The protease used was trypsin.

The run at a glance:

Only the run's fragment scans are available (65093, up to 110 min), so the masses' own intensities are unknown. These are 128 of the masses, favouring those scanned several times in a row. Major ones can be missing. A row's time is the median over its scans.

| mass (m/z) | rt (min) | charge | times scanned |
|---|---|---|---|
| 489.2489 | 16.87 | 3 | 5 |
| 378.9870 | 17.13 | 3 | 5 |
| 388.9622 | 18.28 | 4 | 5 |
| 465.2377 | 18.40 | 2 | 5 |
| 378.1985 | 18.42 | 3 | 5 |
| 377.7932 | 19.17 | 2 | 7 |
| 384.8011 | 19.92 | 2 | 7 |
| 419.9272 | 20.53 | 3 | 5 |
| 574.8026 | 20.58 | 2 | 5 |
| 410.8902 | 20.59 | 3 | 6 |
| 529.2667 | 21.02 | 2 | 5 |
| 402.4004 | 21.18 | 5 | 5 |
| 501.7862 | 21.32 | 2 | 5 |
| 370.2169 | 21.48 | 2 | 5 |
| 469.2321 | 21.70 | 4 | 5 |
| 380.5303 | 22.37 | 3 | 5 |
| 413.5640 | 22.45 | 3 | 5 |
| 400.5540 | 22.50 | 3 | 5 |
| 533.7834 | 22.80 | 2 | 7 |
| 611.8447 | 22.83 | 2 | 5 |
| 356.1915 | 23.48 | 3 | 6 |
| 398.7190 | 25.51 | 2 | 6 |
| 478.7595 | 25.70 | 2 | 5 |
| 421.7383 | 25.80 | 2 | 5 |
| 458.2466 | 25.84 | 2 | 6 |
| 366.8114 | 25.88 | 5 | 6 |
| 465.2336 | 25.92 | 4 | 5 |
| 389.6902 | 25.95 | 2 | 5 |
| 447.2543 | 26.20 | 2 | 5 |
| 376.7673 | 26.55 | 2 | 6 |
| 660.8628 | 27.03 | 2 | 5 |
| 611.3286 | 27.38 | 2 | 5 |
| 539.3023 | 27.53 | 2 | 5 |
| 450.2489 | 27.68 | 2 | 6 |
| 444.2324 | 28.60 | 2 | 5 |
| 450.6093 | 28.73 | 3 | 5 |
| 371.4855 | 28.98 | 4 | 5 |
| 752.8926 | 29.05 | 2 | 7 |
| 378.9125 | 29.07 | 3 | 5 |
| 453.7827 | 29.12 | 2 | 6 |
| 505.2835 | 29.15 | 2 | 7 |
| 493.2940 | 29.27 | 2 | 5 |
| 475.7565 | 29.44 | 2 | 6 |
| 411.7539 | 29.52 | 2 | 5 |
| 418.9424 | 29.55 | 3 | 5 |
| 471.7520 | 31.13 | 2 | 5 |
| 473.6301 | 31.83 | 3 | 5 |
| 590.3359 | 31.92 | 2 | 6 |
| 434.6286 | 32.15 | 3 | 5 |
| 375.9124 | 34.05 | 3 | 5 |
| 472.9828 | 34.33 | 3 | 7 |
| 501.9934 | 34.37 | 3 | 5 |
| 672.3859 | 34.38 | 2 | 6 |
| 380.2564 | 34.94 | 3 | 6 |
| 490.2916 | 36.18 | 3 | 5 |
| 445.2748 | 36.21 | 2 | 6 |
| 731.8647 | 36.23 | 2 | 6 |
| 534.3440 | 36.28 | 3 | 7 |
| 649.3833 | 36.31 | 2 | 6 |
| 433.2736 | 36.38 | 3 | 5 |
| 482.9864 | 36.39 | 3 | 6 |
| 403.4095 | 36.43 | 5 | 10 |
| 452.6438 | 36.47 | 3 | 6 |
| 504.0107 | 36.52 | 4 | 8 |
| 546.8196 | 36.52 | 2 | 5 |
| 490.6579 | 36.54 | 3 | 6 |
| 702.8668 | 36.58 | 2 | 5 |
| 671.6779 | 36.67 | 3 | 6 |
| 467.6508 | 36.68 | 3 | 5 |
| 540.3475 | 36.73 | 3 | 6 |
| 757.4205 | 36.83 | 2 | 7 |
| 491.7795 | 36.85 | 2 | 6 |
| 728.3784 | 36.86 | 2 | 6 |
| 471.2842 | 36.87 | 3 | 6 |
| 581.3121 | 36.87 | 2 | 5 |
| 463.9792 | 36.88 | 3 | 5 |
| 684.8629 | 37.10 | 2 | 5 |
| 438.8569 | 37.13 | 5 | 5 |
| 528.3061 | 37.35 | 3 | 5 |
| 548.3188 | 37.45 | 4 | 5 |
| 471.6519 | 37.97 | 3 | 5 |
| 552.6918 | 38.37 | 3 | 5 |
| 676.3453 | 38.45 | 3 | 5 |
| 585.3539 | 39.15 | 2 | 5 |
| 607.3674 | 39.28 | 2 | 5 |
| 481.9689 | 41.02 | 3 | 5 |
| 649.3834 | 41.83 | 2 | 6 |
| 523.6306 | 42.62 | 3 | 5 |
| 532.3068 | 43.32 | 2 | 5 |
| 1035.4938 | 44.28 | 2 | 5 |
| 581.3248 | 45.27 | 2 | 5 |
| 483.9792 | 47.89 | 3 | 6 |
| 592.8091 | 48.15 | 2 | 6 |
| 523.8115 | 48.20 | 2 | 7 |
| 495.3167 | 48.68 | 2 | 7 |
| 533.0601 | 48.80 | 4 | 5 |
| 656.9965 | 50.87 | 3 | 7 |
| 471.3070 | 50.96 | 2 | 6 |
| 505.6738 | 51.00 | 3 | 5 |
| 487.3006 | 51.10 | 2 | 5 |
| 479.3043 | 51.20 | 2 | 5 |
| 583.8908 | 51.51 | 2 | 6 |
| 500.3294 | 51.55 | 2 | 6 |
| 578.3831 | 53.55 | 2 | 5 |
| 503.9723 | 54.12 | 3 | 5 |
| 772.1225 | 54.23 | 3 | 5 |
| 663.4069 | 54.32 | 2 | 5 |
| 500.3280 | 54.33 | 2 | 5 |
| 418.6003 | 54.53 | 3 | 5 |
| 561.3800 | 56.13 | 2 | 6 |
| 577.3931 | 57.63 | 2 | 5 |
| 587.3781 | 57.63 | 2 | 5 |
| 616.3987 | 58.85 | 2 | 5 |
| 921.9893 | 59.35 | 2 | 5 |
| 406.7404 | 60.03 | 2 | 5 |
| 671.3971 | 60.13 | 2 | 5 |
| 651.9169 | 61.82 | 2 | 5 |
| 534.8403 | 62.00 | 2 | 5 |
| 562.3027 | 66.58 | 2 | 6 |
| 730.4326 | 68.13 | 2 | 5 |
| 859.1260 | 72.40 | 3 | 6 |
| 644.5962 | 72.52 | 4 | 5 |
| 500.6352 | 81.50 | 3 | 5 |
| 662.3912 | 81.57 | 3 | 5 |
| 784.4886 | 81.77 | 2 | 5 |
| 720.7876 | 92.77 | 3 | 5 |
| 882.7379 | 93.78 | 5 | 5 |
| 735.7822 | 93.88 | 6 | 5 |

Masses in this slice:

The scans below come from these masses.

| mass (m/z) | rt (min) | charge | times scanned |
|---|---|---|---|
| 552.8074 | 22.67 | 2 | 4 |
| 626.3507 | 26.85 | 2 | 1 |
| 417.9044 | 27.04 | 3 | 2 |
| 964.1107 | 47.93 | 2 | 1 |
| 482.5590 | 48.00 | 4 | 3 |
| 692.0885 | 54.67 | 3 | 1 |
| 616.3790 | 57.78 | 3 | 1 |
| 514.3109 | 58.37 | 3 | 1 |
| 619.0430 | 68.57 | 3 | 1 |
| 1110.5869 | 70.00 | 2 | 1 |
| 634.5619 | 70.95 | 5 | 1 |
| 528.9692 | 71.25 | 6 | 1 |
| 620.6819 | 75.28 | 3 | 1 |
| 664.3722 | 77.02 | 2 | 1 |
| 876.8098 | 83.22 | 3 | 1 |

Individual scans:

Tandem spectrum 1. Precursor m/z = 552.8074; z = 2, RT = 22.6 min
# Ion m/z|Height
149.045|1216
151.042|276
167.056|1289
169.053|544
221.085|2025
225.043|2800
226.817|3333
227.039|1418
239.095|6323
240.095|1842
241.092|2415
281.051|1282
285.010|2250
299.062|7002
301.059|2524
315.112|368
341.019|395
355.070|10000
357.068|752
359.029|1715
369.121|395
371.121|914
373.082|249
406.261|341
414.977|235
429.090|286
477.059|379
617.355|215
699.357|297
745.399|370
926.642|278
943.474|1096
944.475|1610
ID: unidentified

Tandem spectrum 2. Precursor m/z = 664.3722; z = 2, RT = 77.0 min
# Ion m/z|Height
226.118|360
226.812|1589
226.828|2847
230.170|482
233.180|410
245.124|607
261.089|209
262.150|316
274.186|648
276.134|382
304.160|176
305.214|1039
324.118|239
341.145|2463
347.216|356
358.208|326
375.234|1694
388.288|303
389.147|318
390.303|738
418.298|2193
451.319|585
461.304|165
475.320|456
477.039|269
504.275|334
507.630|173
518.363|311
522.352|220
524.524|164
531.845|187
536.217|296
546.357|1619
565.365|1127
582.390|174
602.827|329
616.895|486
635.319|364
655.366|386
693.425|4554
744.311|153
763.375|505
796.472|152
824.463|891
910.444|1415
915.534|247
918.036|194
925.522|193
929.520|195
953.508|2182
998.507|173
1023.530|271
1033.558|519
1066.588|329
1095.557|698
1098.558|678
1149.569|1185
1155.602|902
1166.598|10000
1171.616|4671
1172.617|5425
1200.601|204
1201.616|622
ID: (+304.21)-LFQMELSR
Estimated confidence: high
Fragment assignments: y2-NH3 at 245.124 | y2 at 262.150 | intact tag at 305.214 | y3-NH3 at 358.208 | y3 at 375.234 | int. QME at 389.147 | a1 at 390.303 | b1 at 418.298 | y4 at 504.275 | int. FQME at 536.217 | b2 at 565.365 | y5 at 635.319 | p-H2O^2 at 655.366 | b3 at 693.425 | y6 at 763.375 | a4 at 796.472 | b4 at 824.463 | y7 at 910.444 | b5 at 953.508 | b6 at 1066.588

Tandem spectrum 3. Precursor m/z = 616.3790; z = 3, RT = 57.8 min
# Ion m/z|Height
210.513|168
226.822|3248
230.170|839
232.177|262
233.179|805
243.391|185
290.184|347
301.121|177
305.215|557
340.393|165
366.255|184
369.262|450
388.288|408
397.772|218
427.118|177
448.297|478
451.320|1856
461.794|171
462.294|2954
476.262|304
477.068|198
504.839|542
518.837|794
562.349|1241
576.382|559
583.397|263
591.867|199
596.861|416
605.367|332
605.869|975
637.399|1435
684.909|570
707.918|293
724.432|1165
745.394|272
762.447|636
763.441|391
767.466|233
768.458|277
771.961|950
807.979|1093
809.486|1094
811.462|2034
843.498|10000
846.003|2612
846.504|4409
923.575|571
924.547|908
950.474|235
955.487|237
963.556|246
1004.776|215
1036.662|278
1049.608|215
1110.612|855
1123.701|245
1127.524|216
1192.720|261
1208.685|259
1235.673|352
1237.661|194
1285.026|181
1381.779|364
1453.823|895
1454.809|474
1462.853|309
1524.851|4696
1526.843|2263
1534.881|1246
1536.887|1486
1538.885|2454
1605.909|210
ID: (+304.21)-K(+304.21)GEISSWK(+304.21)
Estimated confidence: high
Fragment assignments: intact tag at 305.215 | b1^2 at 369.262 | b2^2 at 397.772 | y1 at 451.320 | b3^2 at 462.294 | b4^2 at 518.837 | b5^2 at 562.349 | b6-H2O^2 at 596.861 | b6^2 at 605.869 | y2 at 637.399 | y3 at 724.432 | y4 at 811.462 | b3 at 923.575 | y5 at 924.547 | b4 at 1036.662 | y7 at 1110.612 | b5 at 1123.701 | b6-H2O at 1192.720

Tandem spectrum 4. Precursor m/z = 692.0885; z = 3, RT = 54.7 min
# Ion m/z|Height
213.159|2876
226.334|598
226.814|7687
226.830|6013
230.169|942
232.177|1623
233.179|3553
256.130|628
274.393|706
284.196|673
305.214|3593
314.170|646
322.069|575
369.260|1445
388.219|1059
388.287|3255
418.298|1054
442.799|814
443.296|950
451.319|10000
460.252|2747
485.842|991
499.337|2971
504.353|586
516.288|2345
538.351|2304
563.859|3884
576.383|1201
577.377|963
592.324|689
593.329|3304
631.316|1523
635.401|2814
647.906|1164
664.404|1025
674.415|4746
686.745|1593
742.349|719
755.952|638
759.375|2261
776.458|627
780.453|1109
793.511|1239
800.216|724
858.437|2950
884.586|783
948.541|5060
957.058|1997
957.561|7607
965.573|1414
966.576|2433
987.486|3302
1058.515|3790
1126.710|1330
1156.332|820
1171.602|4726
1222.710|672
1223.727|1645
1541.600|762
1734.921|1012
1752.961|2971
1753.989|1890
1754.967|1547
ID: (+304.21)-K(+304.21)FIEPASQNK(+304.21)
Estimated confidence: fairly high
Fragment assignments: int. PAS at 256.130 | intact tag at 305.214 | b1^2 at 369.260 | b2^2 at 442.799 | y1 at 451.319 | b3^2 at 499.337 | b4^2 at 563.859 | b6^2 at 647.906 | y4 at 780.453 | b2 at 884.586 | y6 at 948.541 | b4 at 1126.710

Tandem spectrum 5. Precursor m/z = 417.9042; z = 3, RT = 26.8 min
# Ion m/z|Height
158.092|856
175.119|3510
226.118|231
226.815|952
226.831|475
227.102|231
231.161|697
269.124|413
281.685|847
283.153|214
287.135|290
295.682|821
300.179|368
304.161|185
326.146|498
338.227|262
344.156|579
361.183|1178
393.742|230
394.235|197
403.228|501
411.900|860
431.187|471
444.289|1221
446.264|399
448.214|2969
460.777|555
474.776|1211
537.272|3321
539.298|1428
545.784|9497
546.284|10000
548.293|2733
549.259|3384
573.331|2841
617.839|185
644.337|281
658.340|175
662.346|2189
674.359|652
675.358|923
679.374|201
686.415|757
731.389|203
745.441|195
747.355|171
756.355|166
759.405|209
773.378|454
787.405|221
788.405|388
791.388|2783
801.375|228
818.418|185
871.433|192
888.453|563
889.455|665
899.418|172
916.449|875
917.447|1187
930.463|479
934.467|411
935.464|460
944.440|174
ID: (+304.21)-RELTSGER
Estimated confidence: high
Fragment assignments: y1-NH3 at 158.092 | y1 at 175.119 | b1^2 at 231.161 | y2-NH3 at 287.135 | b2^2 at 295.682 | y2 at 304.161 | y3-NH3 at 344.156 | y3 at 361.183 | b4-H2O^2 at 393.742 | b4-NH3^2 at 394.235 | p-H2O^3 at 411.900 | y4-NH3 at 431.187 | b5^2 at 446.264 | y4 at 448.214 | b6^2 at 474.776 | b7^2 at 539.298 | y5 at 549.259 | b2-NH3 at 573.331 | y6-H2O at 644.337 | y6 at 662.346 | b3-NH3 at 686.415 | y7-H2O at 773.378 | y7 at 791.388

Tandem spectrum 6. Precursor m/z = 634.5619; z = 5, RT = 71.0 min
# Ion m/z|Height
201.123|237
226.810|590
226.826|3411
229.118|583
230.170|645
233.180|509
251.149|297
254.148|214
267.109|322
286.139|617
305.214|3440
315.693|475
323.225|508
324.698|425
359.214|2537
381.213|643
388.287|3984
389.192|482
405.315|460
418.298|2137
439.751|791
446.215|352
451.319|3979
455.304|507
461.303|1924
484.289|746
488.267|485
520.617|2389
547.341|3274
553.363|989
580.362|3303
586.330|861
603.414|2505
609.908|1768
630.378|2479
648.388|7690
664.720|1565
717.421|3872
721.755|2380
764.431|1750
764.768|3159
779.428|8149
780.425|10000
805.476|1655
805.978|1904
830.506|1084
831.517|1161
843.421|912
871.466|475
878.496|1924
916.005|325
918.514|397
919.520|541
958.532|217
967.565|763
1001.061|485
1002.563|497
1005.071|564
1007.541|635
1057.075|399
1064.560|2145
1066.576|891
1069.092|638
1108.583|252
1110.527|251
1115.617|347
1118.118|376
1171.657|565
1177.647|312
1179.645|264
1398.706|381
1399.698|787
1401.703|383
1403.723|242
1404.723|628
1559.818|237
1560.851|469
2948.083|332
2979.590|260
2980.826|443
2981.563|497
ID: (+304.21)-IETMVEGIK(+304.21)PGPHGFHIHEK(+304.21)
Estimated confidence: high
Fragment assignments: int. VE-CO at 201.123 | int. VE at 229.118 | int. HI at 251.149 | int. HE at 267.109 | int. VEG at 286.139 | intact tag at 305.214 | y3^2 at 359.214 | int. PGPH at 389.192 | b1 at 418.298 | int. PGPHG at 446.215 | y1 at 451.319 | y5^2 at 484.289 | y10^3 at 488.267 | y11^3 at 520.617 | b2 at 547.341 | y2 at 580.362 | y7^2 at 586.330 | int. GIK(+304.21) at 603.414 | b3-H2O at 630.378 | b3 at 648.388 | y12^3 at 664.720 | y3 at 717.421 | y15^3 at 764.431 | y15^3 iso1 at 764.768 | b4 at 779.428 | y11^2 at 780.425 | b9^2 at 805.476 | b9^2 iso1 at 805.978 | y4 at 830.506 | y4 iso1 at 831.517 | b5 at 878.496 | y5 at 967.565 | b6 at 1007.541 | b7 at 1064.560 | y7 at 1171.657 | b8 at 1177.647

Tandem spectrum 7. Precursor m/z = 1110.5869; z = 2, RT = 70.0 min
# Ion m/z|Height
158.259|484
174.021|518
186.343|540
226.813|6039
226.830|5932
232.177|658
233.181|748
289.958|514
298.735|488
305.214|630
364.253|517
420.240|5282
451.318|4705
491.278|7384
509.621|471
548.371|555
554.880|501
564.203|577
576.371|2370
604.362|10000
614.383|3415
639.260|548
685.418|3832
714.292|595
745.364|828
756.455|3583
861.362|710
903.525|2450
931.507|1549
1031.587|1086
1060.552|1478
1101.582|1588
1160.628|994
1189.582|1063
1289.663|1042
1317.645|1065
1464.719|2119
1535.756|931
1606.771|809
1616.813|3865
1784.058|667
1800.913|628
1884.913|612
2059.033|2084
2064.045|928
ID: (+304.21)-DALPTEEEQFAAYK(+304.21)
Estimated confidence: high
Fragment assignments: intact tag at 305.214 | b1 at 420.240 | y1 at 451.318 | b2 at 491.278 | a3 at 576.371 | b3 at 604.362 | y2 at 614.383 | y3 at 685.418 | int. PTEEEQ at 714.292 | y4 at 756.455 | y5 at 903.525 | b6 at 931.507 | y6 at 1031.587 | b7 at 1060.552 | p-H2O^2 at 1101.582 | y7 at 1160.628 | b8 at 1189.582 | y8 at 1289.663 | b9 at 1317.645 | b10 at 1464.719 | b11 at 1535.756 | b12 at 1606.771 | y11 at 1616.813 | y13 at 1800.913

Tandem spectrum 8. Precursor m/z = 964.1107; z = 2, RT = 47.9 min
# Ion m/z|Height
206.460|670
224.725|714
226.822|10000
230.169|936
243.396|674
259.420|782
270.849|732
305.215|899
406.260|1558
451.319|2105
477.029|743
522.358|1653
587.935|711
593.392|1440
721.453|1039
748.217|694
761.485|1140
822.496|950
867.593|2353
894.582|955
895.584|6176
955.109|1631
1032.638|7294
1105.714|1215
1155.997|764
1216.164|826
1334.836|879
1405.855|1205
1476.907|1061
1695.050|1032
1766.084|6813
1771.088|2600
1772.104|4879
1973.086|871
ID: (+304.21)-TGK(+304.21)PLTGAAAK(+304.21)
Estimated confidence: high
Fragment assignments: intact tag at 305.215 | b1 at 406.260 | y1 at 451.319 | y2 at 522.358 | y3 at 593.392 | y5 at 721.453 | y10^2 at 761.485 | y6 at 822.496 | a3 at 867.593 | b3 at 895.584 | p-H2O^2 at 955.109 | y8 at 1032.638 | b5 at 1105.714 | b8 at 1334.836 | b9 at 1405.855 | b10 at 1476.907

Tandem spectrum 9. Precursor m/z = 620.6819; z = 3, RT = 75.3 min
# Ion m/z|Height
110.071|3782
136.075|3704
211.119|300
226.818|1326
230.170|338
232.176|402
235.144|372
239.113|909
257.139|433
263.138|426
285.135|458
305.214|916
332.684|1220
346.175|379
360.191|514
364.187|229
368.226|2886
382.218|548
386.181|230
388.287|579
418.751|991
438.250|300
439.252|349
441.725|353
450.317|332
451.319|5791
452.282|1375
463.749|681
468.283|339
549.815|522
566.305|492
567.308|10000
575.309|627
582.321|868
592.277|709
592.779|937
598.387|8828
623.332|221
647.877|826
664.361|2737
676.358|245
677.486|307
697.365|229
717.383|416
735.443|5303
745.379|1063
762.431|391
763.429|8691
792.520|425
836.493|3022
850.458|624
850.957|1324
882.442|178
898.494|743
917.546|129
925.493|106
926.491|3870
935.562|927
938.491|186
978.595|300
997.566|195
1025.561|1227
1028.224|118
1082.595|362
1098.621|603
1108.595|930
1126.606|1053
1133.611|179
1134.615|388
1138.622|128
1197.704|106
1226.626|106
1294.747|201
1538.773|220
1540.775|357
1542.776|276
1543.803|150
ID: (+304.21)-YNYHWDLLK(+304.21)
Estimated confidence: high
Fragment assignments: immonium H at 110.071 | immonium Y at 136.075 | intact tag at 305.214 | b4^2 at 441.725 | y1 at 451.319 | b1 at 468.283 | y6-NH3^2 at 549.815 | b2 at 582.321 | b6^2 at 592.277 | b6^2 iso1 at 592.779 | y3 at 677.486 | a3 at 717.383 | b3 at 745.379 | y4 at 792.520 | b4 at 882.442 | y5 at 978.595 | y6-NH3 at 1098.621
Probably co-isolated: (+304.21)-FDPVYVTHFK(+304.21) (3+, m/z 621.02): b2 at 567.308 | y2 at 598.387 | b3 at 664.361 | y3 at 735.443 | b4 at 763.429 | y4 at 836.493 | b5 at 926.491 | y5 at 935.562 | b6 at 1025.561 | b7 at 1126.606 | y8 at 1294.747

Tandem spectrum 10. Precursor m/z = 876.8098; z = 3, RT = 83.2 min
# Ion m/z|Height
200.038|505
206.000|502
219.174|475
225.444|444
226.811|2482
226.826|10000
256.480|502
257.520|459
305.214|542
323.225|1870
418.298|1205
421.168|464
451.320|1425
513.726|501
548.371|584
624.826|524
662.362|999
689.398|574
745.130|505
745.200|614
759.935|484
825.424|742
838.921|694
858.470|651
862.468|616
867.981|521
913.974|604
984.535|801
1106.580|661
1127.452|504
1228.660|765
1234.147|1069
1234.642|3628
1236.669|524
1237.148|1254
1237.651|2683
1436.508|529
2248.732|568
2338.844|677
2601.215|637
ID: no reliable match

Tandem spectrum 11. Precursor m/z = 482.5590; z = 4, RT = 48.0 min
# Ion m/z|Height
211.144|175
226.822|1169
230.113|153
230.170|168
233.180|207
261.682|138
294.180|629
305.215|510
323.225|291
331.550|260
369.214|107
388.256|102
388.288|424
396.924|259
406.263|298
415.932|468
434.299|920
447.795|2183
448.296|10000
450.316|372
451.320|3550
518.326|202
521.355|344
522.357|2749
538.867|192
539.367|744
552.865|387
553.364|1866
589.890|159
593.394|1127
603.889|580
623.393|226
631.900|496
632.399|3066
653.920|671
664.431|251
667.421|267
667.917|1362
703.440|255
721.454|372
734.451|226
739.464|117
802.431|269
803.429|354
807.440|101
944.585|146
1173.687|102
The same neutral mass as scan 8, in a different charge state and at about the same time. Shared peaks include that scan's b1, y1, y2, y3 and y5.
ID: (+304.21)-TGK(+304.21)PLTGAAAK(+304.21)
Estimated confidence: high
Fragment assignments: int. PL at 211.144 | int. TGA at 230.113 | y2^2 at 261.682 | intact tag at 305.215 | int. PLTG at 369.214 | b1 at 406.263 | b3^2 at 448.296 | y1 at 451.320 | y2 at 522.357 | b5^2 at 553.364 | y3 at 593.394 | b6^2 at 603.889 | b7-H2O^2 at 623.393 | b7^2 at 632.399 | y4 at 664.431 | b8^2 at 667.917 | b9^2 at 703.440 | y5 at 721.454

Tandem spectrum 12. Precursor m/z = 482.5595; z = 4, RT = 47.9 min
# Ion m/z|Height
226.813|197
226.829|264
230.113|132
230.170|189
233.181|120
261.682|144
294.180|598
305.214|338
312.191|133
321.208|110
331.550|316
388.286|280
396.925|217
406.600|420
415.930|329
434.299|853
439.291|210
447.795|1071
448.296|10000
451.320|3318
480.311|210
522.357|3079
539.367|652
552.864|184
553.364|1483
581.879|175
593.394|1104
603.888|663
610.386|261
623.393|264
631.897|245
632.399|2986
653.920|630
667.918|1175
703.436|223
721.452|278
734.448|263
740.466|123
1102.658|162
The same precursor as scan 11 and at about the same time. Shared peaks include that scan's b7^2, b8^2, b9^2, y1, y2, y2^2, y3 and y5.
ID: (+304.21)-TGK(+304.21)PLTGAAAK(+304.21)
Estimated confidence: high
Fragment assignments: int. TGA at 230.113 | y2^2 at 261.682 | int. PLT-H2O at 294.180 | intact tag at 305.214 | int. PLT at 312.191 | b3-H2O^2 at 439.291 | b3^2 at 448.296 | y1 at 451.320 | y2 at 522.357 | b5^2 at 553.364 | y3 at 593.394 | b6^2 at 603.888 | b7-H2O^2 at 623.393 | b7^2 at 632.399 | b8^2 at 667.918 | b9^2 at 703.436 | y5 at 721.452

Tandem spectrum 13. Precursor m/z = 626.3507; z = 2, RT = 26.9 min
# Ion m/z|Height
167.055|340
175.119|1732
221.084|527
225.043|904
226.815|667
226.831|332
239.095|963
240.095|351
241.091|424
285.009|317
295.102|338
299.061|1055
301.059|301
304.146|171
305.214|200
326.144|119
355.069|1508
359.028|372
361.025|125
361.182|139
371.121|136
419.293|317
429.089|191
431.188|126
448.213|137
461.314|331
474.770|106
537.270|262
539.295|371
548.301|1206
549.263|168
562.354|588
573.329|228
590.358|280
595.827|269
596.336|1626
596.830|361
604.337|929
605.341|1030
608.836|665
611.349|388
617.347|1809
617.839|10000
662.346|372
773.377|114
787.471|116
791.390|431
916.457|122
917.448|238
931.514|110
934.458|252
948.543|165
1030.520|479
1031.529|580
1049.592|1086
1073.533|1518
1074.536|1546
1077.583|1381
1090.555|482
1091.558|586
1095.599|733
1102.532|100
The same neutral mass as scan 5, in a different charge state and at about the same time. Shared peaks include scan 5's b6^2, b7^2, y1, y3, y4, y5, y6 and y7.
ID: (+304.21)-RELTSGER
Estimated confidence: high
Fragment assignments: y1 at 175.119 | intact tag at 305.214 | y3 at 361.182 | y4-NH3 at 431.188 | y4 at 448.213 | b1 at 461.314 | b6^2 at 474.770 | b7^2 at 539.295 | y5 at 549.263 | b2-NH3 at 573.329 | b2 at 590.358 | p-H2O^2 at 617.347 | p-NH3^2 at 617.839 | y6 at 662.346 | y7-H2O at 773.377 | b4-NH3 at 787.471 | y7 at 791.390 | b6-NH3 at 931.514 | b6 at 948.543 | a7 at 1049.592 | b7 at 1077.583

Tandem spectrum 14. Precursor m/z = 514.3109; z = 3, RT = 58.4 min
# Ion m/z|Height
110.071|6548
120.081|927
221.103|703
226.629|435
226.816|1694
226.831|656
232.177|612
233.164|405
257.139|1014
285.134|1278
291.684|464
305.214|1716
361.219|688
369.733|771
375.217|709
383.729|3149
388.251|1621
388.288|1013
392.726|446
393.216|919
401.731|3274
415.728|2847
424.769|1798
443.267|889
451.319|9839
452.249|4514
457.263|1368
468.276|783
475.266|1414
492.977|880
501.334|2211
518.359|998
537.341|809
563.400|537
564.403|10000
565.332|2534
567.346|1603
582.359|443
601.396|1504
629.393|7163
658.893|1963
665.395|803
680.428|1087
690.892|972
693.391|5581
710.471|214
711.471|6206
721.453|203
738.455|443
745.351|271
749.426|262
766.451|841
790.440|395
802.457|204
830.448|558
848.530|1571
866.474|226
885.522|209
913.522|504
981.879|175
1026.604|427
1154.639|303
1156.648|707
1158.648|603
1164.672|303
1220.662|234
ID: (+304.21)-M(+15.99)LQHFIK(+304.21)
Estimated confidence: high
Fragment assignments: immonium H at 110.071 | immonium F at 120.081 | int. HF-CO at 257.139 | int. HF at 285.134 | intact tag at 305.214 | b4^2 at 415.728 | y4^2 at 424.769 | y1 at 451.319 | b1 at 452.249 | p-CH4SO^3 at 492.977 | b2-CH4SO at 501.334 | a2 at 537.341 | y2 at 564.403 | b2 at 565.332 | b3-CH4SO at 629.393 | a3 at 665.395 | b3 at 693.391 | y3 at 711.471 | b4-CH4SO at 766.451 | a4 at 802.457 | b4 at 830.448 | y4 at 848.530 | b5-CH4SO at 913.522 | b6-CH4SO at 1026.604

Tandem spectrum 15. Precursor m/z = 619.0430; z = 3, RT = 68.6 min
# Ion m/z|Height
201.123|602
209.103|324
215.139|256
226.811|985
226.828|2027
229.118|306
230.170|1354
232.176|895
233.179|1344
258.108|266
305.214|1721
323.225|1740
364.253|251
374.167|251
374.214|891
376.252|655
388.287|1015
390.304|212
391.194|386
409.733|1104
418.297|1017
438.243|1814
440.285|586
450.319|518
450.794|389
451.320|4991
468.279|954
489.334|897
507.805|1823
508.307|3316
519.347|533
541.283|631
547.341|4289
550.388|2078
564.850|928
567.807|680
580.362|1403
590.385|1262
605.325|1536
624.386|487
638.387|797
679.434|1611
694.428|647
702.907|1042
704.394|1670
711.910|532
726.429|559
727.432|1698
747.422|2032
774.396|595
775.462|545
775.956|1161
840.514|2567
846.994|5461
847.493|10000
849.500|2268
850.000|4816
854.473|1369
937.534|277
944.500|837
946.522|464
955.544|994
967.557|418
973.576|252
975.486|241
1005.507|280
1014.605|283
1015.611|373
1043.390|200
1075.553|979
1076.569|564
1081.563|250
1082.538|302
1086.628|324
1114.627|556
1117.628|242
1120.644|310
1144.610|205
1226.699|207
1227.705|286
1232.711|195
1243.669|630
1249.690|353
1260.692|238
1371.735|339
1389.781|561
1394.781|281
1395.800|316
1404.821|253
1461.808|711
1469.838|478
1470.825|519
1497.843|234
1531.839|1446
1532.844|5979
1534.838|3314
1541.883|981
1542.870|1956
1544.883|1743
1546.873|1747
ID: (+304.21)-YK(+304.21)DLFEK(+304.21)
Estimated confidence: high
Fragment assignments: intact tag at 305.214 | a1 at 440.285 | b2^2 at 450.794 | y1 at 451.320 | b1 at 468.279 | b3^2 at 508.307 | b4^2 at 564.850 | y2 at 580.362 | b5^2 at 638.387 | y6^2 at 694.428 | b6^2 at 702.907 | y3 at 727.432 | y4 at 840.514 | y5-H2O at 937.534 | y5 at 955.544 | b3 at 1015.611

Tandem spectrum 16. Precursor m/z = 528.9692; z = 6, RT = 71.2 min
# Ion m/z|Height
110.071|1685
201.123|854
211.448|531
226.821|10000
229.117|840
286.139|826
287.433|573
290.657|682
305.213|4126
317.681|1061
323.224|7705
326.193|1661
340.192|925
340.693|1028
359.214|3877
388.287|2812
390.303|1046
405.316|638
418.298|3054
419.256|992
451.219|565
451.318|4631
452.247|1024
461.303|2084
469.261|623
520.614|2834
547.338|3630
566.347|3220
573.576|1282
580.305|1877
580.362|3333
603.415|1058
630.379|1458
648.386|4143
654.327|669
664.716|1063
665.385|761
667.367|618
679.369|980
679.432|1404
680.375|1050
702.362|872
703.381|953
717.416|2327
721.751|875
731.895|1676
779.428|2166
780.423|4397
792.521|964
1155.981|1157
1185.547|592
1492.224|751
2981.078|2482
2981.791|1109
Same neutral mass as scan 6, at another charge and at about the same time. Recurring here: that scan's b4, y1, y2, y3, y3^2, y11^2, y11^3 and y12^3.
ID: (+304.21)-IETMVEGIK(+304.21)PGPHGFHIHEK(+304.21)
Estimated confidence: high
Fragment assignments: immonium H at 110.071 | int. VE-CO at 201.123 | int. VE at 229.117 | int. VEG at 286.139 | intact tag at 305.213 | y3^2 at 359.214 | a1 at 390.303 | b1 at 418.298 | y1 at 451.318 | y9^3 at 469.261 | y11^3 at 520.614 | b2 at 547.338 | y2 at 580.362 | int. GIK(+304.21) at 603.415 | b3-H2O at 630.379 | b3 at 648.386 | y12^3 at 664.716 | y9^2 at 703.381 | y3 at 717.416 | y10^2 at 731.895 | b4 at 779.428 | y11^2 at 780.423

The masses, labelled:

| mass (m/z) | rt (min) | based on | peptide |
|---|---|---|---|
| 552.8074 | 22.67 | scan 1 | unknown |
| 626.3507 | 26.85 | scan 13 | (+304.21)-RELTSGER |
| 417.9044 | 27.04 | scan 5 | (+304.21)-RELTSGER |
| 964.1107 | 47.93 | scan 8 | (+304.21)-TGK(+304.21)PLTGAAAK(+304.21) |
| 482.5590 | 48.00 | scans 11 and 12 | (+304.21)-TGK(+304.21)PLTGAAAK(+304.21) |
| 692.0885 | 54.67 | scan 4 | (+304.21)-K(+304.21)FIEPASQNK(+304.21) |
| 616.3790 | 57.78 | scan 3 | (+304.21)-K(+304.21)GEISSWK(+304.21) |
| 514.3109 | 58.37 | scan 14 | (+304.21)-M(+15.99)LQHFIK(+304.21) |
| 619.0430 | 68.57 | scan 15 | (+304.21)-YK(+304.21)DLFEK(+304.21) |
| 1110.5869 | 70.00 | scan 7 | (+304.21)-DALPTEEEQFAAYK(+304.21) |
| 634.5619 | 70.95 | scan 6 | (+304.21)-IETMVEGIK(+304.21)PGPHGFHIHEK(+304.21) |
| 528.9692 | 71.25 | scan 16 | (+304.21)-IETMVEGIK(+304.21)PGPHGFHIHEK(+304.21) |
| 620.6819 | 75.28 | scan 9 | (+304.21)-YNYHWDLLK(+304.21) |
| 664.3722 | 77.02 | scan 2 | (+304.21)-LFQMELSR |
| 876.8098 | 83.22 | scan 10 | unknown |